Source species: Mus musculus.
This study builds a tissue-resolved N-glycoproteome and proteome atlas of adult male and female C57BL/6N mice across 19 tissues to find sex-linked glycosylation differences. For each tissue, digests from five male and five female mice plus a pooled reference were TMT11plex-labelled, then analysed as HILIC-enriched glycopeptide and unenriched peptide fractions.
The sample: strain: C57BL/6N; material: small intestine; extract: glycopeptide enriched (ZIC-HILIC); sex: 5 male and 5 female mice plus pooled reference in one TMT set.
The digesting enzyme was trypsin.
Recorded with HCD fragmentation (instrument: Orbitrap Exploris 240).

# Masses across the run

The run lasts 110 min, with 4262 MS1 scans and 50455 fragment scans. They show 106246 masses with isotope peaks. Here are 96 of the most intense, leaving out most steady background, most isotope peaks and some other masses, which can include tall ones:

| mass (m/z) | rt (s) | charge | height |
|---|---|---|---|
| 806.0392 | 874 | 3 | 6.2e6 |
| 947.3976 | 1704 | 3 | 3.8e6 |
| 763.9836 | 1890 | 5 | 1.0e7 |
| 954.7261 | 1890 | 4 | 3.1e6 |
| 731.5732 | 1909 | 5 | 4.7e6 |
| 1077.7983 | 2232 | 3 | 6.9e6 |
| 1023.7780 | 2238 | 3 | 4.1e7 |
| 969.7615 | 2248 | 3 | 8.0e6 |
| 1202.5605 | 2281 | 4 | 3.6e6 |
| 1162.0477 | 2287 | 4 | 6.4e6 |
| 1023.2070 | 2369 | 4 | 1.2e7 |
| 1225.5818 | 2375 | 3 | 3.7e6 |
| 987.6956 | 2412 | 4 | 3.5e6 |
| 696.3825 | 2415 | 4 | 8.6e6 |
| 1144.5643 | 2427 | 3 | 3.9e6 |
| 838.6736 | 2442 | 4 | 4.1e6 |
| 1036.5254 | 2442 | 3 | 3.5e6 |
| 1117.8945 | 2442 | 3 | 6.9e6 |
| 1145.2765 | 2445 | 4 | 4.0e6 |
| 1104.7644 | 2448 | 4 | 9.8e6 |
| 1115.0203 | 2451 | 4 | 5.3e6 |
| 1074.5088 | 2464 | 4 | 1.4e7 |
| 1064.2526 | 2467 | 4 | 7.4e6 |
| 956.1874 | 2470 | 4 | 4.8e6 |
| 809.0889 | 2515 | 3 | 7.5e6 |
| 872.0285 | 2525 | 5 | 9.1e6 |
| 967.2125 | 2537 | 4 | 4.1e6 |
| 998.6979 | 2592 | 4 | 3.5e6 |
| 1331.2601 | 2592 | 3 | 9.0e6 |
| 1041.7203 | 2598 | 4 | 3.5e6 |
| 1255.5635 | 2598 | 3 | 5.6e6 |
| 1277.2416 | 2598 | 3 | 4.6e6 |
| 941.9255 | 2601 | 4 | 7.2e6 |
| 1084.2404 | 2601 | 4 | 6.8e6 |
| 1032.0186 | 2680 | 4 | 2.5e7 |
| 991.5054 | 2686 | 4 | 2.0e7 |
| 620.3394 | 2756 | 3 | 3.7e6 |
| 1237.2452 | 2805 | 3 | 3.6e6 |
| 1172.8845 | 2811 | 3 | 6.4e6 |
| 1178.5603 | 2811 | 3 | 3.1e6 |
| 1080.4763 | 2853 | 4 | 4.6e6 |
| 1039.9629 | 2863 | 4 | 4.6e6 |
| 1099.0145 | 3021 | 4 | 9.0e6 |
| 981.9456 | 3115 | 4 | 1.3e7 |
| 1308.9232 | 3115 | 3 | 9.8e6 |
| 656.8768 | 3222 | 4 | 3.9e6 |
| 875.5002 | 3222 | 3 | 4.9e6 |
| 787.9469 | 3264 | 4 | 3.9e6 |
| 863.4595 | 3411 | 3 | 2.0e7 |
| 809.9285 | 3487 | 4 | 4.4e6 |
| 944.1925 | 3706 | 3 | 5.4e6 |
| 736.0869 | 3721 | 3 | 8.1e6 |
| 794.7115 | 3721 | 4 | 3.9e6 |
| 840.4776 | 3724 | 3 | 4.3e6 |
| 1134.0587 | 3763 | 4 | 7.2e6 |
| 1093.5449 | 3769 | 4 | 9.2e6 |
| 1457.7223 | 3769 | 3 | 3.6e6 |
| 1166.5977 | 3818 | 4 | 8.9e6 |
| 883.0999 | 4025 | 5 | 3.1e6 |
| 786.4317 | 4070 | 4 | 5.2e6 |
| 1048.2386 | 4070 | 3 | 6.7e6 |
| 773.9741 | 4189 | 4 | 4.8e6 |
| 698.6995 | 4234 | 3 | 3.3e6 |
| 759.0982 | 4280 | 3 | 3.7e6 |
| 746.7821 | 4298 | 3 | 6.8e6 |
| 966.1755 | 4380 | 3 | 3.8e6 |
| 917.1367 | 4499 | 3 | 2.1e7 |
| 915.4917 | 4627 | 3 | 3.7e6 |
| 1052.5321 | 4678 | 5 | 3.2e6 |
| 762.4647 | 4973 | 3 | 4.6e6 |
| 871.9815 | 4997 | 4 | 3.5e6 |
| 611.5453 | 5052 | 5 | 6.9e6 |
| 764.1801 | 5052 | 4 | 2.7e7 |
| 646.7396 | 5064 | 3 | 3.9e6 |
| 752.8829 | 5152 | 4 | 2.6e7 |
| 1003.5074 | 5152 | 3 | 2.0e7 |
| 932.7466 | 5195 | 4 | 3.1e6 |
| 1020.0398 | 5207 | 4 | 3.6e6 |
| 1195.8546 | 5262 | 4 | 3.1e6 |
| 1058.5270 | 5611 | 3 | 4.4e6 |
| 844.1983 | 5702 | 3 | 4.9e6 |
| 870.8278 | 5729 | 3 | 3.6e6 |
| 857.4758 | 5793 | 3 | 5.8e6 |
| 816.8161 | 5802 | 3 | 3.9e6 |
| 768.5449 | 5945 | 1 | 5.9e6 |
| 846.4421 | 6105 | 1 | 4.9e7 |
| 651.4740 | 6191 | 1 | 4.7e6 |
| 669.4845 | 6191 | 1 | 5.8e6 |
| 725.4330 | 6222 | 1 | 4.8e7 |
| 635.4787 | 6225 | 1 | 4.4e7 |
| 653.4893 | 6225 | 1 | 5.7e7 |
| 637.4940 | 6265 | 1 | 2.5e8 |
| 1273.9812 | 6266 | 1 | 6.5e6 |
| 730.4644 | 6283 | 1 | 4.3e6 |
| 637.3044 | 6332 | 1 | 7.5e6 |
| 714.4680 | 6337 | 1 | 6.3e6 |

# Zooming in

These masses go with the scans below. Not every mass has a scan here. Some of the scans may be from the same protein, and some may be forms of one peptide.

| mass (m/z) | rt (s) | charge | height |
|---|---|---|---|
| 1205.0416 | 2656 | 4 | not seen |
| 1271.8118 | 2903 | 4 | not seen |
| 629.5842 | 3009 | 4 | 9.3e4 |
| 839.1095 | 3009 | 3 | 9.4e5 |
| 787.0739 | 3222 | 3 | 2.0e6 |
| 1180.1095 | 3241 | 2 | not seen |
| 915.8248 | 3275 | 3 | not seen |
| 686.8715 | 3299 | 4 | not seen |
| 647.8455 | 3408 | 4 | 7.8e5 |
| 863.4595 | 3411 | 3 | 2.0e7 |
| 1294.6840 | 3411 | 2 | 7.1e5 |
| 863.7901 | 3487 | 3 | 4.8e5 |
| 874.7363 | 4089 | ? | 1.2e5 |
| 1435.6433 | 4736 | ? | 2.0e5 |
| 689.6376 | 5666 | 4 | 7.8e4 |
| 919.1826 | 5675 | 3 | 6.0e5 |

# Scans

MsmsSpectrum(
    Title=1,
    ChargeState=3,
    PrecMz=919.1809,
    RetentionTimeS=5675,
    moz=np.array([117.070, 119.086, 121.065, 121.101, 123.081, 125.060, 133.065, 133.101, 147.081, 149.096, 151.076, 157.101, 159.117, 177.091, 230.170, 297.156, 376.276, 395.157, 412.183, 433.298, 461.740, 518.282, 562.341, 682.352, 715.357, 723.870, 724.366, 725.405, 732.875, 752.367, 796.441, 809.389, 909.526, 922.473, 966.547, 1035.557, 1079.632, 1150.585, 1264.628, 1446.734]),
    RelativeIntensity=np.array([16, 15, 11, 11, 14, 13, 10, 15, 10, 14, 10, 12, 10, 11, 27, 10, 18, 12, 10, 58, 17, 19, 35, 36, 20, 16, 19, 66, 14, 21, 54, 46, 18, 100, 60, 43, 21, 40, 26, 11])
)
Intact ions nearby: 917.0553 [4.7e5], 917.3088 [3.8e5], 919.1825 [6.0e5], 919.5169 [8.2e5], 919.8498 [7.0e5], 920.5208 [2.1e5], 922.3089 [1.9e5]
Candidates, best first: {"[TMT6plex]-EYTEGLLDNVTVLIGIAYEGK[TMT6plex]": "99%"}
Source protein: 3'(2'),5'-bisphosphate nucleotidase 1 (Bpnt1, Q9Z0S1)
What each peak is:
230.17 → whole tag
376.28 → y1
433.30 → y2
562.34 → y3
725.41 → y4
752.37 → b4
796.44 → y5
809.39 → b5
909.53 → y6
922.47 → b6
966.55 → y7
1035.56 → b7
1079.63 → y8
1150.59 → b8
1264.63 → b9
1446.73 → b11-18

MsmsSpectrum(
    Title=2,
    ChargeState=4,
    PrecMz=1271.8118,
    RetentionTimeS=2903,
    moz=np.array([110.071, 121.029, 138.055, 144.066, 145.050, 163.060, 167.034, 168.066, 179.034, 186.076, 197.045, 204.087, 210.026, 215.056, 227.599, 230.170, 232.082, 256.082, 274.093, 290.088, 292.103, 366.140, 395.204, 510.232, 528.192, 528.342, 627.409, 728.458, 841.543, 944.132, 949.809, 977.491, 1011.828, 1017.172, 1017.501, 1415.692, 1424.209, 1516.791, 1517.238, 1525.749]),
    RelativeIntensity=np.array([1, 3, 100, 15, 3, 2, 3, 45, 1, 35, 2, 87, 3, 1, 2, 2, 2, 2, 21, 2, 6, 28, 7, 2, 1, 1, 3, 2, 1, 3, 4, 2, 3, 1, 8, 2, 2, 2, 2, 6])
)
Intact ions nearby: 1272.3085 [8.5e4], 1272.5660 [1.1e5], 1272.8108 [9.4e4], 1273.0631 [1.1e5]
Candidates, best first: no confident match

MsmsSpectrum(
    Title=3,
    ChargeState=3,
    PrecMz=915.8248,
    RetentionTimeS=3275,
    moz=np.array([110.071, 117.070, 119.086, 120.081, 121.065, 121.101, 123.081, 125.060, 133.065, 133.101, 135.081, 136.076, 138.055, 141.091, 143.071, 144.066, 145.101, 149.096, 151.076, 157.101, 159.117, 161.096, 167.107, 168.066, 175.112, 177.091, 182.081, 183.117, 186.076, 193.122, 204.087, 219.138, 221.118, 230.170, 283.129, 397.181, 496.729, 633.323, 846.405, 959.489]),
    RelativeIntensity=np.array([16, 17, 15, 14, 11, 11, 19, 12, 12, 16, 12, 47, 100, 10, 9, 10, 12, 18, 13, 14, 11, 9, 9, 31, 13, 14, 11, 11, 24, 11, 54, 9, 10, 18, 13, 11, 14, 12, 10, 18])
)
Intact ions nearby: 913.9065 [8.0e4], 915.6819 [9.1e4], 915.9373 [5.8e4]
Candidates, best first: {"[TMT6plex]-EVSGN[Deamidated]ELIQTYTYEGVEAK[TMT6plex]R": "45%"}
Source protein: Fatty acid-binding protein, intestinal (Fabp2, P55050), if the peptide is right
What each peak is:
136.08 → immonium Y
230.17 → whole tag
846.41 → b6
959.49 → b7

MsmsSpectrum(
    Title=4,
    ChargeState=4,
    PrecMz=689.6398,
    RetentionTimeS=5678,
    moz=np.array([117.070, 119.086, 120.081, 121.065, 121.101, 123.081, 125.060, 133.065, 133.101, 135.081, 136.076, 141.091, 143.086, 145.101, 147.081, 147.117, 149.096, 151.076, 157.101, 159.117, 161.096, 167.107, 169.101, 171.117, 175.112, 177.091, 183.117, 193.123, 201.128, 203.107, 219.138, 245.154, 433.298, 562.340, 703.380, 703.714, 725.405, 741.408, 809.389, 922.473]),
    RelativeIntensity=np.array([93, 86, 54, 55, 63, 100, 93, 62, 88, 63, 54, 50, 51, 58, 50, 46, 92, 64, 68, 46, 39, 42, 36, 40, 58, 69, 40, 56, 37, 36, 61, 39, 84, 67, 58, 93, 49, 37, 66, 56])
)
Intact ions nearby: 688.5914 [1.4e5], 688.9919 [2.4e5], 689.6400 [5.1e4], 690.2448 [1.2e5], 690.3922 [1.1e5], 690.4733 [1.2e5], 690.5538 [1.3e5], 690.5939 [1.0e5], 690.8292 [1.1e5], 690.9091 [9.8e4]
Same neutral mass as scan 1, in a different charge state and at about the same time. Recurring here: scan 1's b5, b6, y2, y3 and y4.
Candidates, best first: {"[TMT6plex]-EYTEGLLDNVTVLIGIAYEGK[TMT6plex]": "90%"}
Source protein: 3'(2'),5'-bisphosphate nucleotidase 1 (Bpnt1, Q9Z0S1)
What each peak is:
136.08 → immonium Y
433.30 → y2
562.34 → y3
725.41 → y4
809.39 → b5
922.47 → b6

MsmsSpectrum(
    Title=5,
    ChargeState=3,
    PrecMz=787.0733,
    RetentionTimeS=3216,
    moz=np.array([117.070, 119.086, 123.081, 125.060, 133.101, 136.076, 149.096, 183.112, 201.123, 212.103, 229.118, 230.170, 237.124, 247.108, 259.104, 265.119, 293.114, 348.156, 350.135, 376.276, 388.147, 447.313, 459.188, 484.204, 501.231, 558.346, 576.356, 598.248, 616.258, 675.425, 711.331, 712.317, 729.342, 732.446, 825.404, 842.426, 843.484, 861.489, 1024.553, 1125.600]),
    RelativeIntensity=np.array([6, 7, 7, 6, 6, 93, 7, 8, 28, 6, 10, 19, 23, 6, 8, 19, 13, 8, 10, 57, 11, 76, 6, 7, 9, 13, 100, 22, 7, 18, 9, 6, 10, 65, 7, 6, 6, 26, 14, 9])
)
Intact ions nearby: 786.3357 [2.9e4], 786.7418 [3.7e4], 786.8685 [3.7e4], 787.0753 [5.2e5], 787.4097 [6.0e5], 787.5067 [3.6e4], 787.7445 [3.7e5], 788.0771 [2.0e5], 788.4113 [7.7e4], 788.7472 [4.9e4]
Candidates, best first: {"EVSGNELIQTYTYEGVEAK[TMT6plex]": "99%"}
Source protein: Fatty acid-binding protein, intestinal (Fabp2, P55050)
What each peak is:
136.08 → immonium Y
201.12 → a2
229.12 → b2
230.17 → whole tag
237.12 → int. TY-28
247.11 → int. TY-18
259.10 → int. SGN
265.12 → int. TY
293.11 → int. YE
350.14 → int. YEG
376.28 → y1
388.15 → int. SGNE
447.31 → y2
558.35 → y3-18
576.36 → y3
598.25 → b6-18
616.26 → b6
675.43 → y4
711.33 → b7-18
712.32 → b7-17
729.34 → b7
732.45 → y5
825.40 → b8-17
842.43 → b8
843.48 → y6-18
861.49 → y6
1024.55 → y7
1125.60 → y8

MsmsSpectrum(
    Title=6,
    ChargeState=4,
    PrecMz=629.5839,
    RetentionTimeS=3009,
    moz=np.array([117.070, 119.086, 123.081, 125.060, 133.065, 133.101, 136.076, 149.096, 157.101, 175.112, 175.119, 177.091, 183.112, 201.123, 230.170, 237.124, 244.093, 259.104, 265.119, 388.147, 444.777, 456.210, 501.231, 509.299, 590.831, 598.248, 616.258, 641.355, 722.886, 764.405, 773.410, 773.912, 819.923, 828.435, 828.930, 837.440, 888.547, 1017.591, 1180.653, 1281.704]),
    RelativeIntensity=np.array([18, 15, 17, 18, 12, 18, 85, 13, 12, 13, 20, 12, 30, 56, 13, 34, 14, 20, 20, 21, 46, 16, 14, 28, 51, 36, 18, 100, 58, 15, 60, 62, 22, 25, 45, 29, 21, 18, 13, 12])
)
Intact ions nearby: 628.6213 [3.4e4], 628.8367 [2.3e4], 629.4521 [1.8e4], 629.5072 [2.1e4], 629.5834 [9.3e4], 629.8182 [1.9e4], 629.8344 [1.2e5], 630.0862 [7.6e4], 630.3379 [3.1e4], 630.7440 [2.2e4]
Compared with scan 5, the neutral mass is about 156.11 Da heavier. Shared peaks include that scan's b6. Shifted by that mass: that scan's y5 to 888.55 (y6 here), y6 to 1017.59 (y7 here), y7 to 1180.65 (y8 here), y8 to 1281.70 (y9 here).
Candidates, best first: {"EVSGNELIQTYTYEGVEAK[TMT6plex]R": "90%"}
Source protein: Fatty acid-binding protein, intestinal (Fabp2, P55050)
What each peak is:
136.08 → immonium Y
175.12 → y1
201.12 → a2
230.17 → whole tag
237.12 → int. TY-28
244.09 → int. NE
259.10 → int. SGN
265.12 → int. TY
388.15 → int. SGNE
444.78 → y6(2+)
509.30 → y7(2+)
590.83 → y8(2+)
598.25 → b6-18
616.26 → b6
641.36 → y9(2+)
722.89 → y10(2+)
764.41 → y11-18(2+)
773.41 → y11(2+)
773.91 → y11(2+) iso1
828.44 → y12-18(2+)
828.93 → y12-17(2+)
837.44 → y12(2+)
888.55 → y6
1017.59 → y7
1180.65 → y8
1281.70 → y9

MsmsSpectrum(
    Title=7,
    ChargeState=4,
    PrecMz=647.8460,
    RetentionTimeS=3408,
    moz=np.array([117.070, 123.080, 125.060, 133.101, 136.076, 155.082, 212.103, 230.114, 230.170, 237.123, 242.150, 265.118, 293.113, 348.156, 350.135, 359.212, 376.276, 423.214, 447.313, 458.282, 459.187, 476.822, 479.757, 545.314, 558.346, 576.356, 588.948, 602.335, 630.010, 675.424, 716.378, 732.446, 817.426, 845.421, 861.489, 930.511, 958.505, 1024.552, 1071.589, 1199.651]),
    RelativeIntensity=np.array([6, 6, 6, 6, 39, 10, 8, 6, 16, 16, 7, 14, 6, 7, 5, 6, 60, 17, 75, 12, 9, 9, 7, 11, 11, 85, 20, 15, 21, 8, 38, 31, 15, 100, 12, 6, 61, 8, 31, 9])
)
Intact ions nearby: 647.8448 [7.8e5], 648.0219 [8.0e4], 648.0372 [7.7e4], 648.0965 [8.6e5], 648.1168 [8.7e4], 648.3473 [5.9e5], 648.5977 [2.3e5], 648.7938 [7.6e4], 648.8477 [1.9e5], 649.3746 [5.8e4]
Relative to scan 5, this peptide measures about 229.16 Da heavier. Shared peaks include that scan's y1, y2, y3, y4, y5, y6 and y7. Shifted by that mass: scan 5's b2 to 458.28, b6 to 845.42, b7 to 958.51, b8 to 1071.59.
Candidates, best first: {"[TMT6plex]-EVSGNELIQTYTYEGVEAK[TMT6plex]": "99%"}
Source protein: Fatty acid-binding protein, intestinal (Fabp2, P55050)
What each peak is:
136.08 → immonium Y
212.10 → int. QT-18
230.11 → int. QT
230.17 → whole tag
237.12 → int. TY-28
242.15 → int. IQ
265.12 → int. TY
293.11 → int. YE
350.14 → int. YEG
359.21 → b1
376.28 → y1
447.31 → y2
458.28 → b2
545.31 → b3
558.35 → y3-18
576.36 → y3
602.34 → b4
675.42 → y4
716.38 → b5
732.45 → y5
817.43 → a6
845.42 → b6
861.49 → y6
930.51 → a7
958.51 → b7
1024.55 → y7
1071.59 → b8
1199.65 → b9

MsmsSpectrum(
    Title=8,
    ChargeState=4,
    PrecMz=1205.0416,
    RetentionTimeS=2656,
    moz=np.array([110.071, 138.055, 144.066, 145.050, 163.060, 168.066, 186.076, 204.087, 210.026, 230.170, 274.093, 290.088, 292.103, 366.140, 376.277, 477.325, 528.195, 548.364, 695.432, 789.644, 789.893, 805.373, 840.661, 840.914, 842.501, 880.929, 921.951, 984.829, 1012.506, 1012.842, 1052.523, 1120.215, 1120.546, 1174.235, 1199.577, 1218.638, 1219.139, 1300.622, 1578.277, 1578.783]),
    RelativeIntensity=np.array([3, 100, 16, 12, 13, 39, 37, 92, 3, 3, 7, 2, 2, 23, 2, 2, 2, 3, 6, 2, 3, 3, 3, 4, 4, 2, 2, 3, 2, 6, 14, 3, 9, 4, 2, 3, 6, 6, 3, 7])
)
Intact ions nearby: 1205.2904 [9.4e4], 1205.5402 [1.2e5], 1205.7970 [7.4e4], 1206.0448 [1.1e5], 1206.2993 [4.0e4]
Candidates, best first: {"[TMT6plex]-VC[Carbamidomethyl]SNDNK[TMT6plex]TFDSSC[Carbamidomethyl]HFFATK[TMT6plex] plus an N-glycan near 1865 Da; its composition is open": "90%"}
Source protein: SPARC (Sparc, P07214)
What each peak is:
110.07 → immonium H
138.06 → HexNAc fragment oxonium
144.07 → HexNAc fragment oxonium
168.07 → HexNAc-2H2O oxonium
186.08 → HexNAc-H2O oxonium
204.09 → HexNAc oxonium
230.17 → whole tag
366.14 → HexHexNAc oxonium
376.28 → y1
477.33 → y2
528.20 → Hex2HexNAc oxonium
548.36 → y3
695.43 → y4
789.64 → Y1(4+)
789.89 → Y1(4+) iso1
805.37 → b5
842.50 → y5
880.93 → Y3(4+)
984.83 → Y0(3+)
1052.52 → Y1(3+)
1120.22 → Y2(3+)
1120.55 → Y2(3+) iso1
1174.24 → Y3(3+)
1578.28 → Y1(2+)
1578.78 → Y1(2+) iso1

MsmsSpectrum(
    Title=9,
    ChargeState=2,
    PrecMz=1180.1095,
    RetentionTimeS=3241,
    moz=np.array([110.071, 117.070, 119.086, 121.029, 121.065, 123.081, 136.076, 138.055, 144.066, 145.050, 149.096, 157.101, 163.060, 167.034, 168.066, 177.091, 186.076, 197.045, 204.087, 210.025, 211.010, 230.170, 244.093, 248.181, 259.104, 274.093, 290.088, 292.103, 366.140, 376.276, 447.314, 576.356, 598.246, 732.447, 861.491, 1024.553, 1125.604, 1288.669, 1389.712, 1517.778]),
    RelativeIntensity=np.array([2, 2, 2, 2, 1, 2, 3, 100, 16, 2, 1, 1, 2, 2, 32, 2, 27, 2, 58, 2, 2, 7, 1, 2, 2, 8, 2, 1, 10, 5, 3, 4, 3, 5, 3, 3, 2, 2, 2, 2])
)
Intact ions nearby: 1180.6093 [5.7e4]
Same neutral mass as scan 5, at another charge and at about the same time. Recurring here: scan 5's y1, y2, y3, y5, y6, y7 and y8.
Candidates, best first: {"EVSGNELIQTYTYEGVEAK[TMT6plex]": "90%"}
Source protein: Fatty acid-binding protein, intestinal (Fabp2, P55050)
What each peak is:
136.08 → immonium Y
230.17 → whole tag
376.28 → y1
447.31 → y2
576.36 → y3
598.25 → b6-18
732.45 → y5
861.49 → y6
1024.55 → y7
1125.60 → y8
1288.67 → y9
1389.71 → y10
1517.78 → y11

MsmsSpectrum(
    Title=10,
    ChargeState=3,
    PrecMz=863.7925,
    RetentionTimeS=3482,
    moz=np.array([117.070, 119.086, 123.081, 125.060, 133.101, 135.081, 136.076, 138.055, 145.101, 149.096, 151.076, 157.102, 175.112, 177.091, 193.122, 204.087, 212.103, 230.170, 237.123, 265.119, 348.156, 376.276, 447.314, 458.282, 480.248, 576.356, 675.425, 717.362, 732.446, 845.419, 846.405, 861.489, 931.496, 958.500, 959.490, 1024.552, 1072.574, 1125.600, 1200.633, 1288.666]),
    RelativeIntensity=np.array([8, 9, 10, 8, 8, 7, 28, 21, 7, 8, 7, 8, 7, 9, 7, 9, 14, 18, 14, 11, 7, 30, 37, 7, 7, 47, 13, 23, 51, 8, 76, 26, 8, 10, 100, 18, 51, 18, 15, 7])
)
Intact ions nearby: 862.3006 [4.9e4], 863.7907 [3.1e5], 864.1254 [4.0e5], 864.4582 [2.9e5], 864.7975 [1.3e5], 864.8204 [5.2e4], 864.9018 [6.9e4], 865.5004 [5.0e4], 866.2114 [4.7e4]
Relative to scan 7, the neutral mass is about 1.00 Da heavier. Recurring here: that scan's b2, y1, y2, y3, y4, y5, y6 and y7. Moved by the same mass: that scan's b5 to 717.36, b6 to 846.41, b7 to 959.49, b8 to 1072.57, b9 to 1200.63.
Candidates, best first: {"[TMT6plex]-EVSGN[Deamidated]ELIQTYTYEGVEAK[TMT6plex]": "95%"}
Source protein: Fatty acid-binding protein, intestinal (Fabp2, P55050)
What each peak is:
136.08 → immonium Y
230.17 → whole tag
237.12 → int. TY-28
265.12 → int. TY
376.28 → y1
447.31 → y2
458.28 → b2
576.36 → y3
675.43 → y4
717.36 → b5
732.45 → y5
846.41 → b6
861.49 → y6
931.50 → a7
959.49 → b7
1024.55 → y7
1072.57 → b8
1125.60 → y8
1200.63 → b9
1288.67 → y9

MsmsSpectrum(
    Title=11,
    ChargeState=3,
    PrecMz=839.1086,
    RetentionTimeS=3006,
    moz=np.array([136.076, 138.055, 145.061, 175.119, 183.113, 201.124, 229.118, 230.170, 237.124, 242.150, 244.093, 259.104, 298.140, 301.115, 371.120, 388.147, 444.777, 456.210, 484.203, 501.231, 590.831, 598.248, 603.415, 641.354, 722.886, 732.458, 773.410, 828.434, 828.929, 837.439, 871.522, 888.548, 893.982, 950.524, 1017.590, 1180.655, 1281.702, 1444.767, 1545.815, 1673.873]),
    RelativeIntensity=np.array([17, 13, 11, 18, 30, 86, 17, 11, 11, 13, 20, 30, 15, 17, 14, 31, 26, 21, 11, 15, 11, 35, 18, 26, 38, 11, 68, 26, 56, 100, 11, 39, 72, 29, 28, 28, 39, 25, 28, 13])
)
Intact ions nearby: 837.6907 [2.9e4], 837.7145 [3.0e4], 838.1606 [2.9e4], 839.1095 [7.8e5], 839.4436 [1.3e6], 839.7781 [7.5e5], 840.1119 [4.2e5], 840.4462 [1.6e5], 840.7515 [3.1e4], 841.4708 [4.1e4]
The same neutral mass as scan 6, in a different charge state and at about the same time. Shared peaks include scan 6's y7, y8, y8(2+), y9, y9(2+), y10(2+), y11(2+) and y12(2+).
Candidates, best first: {"EVSGNELIQTYTYEGVEAK[TMT6plex]R": "99%"}
Source protein: Fatty acid-binding protein, intestinal (Fabp2, P55050)
What each peak is:
136.08 → immonium Y
145.06 → int. SG
175.12 → y1
201.12 → a2
229.12 → b2
230.17 → whole tag
242.15 → int. IQ
244.09 → int. NE
259.10 → int. SGN
298.14 → b3-18
301.12 → int. GNE
388.15 → int. SGNE
444.78 → y6(2+)
590.83 → y8(2+)
598.25 → b6-18
603.42 → y3
641.35 → y9(2+)
722.89 → y10(2+)
732.46 → y4
773.41 → y11(2+)
828.43 → y12-18(2+)
828.93 → y12-17(2+)
837.44 → y12(2+)
871.52 → y6-17
888.55 → y6
893.98 → y13(2+)
950.52 → y14(2+)
1017.59 → y7
1180.66 → y8
1281.70 → y9
1444.77 → y10
1545.82 → y11
1673.87 → y12

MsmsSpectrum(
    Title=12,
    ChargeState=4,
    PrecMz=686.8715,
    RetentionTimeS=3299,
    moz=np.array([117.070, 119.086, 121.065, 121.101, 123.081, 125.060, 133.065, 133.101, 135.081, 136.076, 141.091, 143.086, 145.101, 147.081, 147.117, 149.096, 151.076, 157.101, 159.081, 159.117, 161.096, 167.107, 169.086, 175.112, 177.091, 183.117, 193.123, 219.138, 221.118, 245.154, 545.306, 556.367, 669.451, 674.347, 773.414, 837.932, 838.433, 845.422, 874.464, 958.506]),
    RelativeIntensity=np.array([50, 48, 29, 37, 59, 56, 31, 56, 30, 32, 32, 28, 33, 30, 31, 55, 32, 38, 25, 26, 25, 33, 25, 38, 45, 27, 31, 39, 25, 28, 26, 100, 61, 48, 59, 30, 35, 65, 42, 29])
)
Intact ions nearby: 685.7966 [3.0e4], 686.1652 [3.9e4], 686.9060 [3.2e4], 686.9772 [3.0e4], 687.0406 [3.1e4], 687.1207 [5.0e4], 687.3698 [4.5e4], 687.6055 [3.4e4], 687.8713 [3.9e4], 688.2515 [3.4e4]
Against scan 7, this peptide measures about 156.10 Da heavier. The peaks in common include that scan's b3, b6 and b7.
Candidates, best first: {"[TMT6plex]-EVSGNELIQTYTYEGVEAK[TMT6plex]R": "60%"}
Source protein: Fatty acid-binding protein, intestinal (Fabp2, P55050), if the peptide is right
What each peak is:
136.08 → immonium Y
545.31 → b3
773.41 → y11(2+)
845.42 → b6
958.51 → b7
Likely interfering peptide: [TMT6plex]-GVGIISEGNETVEDIAAR, 3+, precursor 687.04. Ions: b4 556.37, b5 669.45, y6 674.35, y8 874.46

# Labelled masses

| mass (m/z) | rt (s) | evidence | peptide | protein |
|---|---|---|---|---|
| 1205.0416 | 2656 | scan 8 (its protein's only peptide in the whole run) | [TMT6plex]-VC[Carbamidomethyl]SNDNK[TMT6plex]TFDSSC[Carbamidomethyl]HFFATK[TMT6plex] with an N-glycan of about 1865 Da, composition not settled | Sparc (rests on one peptide) |
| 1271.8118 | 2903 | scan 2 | unknown | - |
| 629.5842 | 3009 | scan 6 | EVSGNELIQTYTYEGVEAK[TMT6plex]R | Fabp2 |
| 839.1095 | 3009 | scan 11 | EVSGNELIQTYTYEGVEAK[TMT6plex]R | Fabp2 |
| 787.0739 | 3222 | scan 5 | EVSGNELIQTYTYEGVEAK[TMT6plex] | Fabp2 |
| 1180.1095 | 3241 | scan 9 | EVSGNELIQTYTYEGVEAK[TMT6plex] | Fabp2 |
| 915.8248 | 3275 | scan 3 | [TMT6plex]-EVSGN[Deamidated]ELIQTYTYEGVEAK[TMT6plex]R (only a guess) | Fabp2, if the peptide is right |
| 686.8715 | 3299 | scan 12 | [TMT6plex]-EVSGNELIQTYTYEGVEAK[TMT6plex]R (uncertain) | Fabp2, if the peptide is right |
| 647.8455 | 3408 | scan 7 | [TMT6plex]-EVSGNELIQTYTYEGVEAK[TMT6plex] | Fabp2 |
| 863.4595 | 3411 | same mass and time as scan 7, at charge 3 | [TMT6plex]-EVSGNELIQTYTYEGVEAK[TMT6plex] | Fabp2 |
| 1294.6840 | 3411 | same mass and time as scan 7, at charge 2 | [TMT6plex]-EVSGNELIQTYTYEGVEAK[TMT6plex] | Fabp2 |
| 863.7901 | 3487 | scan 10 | [TMT6plex]-EVSGN[Deamidated]ELIQTYTYEGVEAK[TMT6plex] | Fabp2 |
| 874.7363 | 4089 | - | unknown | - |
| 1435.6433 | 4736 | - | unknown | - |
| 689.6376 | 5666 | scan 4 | [TMT6plex]-EYTEGLLDNVTVLIGIAYEGK[TMT6plex] | Bpnt1 |
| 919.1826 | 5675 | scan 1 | [TMT6plex]-EYTEGLLDNVTVLIGIAYEGK[TMT6plex] | Bpnt1 |

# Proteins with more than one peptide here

- Scans 5, 6, 7, 9, 10 and 11: 2 peptides of Fatty acid-binding protein, intestinal (Fabp2, P55050). These scans cover residues 108-127 of its 132 residues. Scans 3 and 12 may belong here too.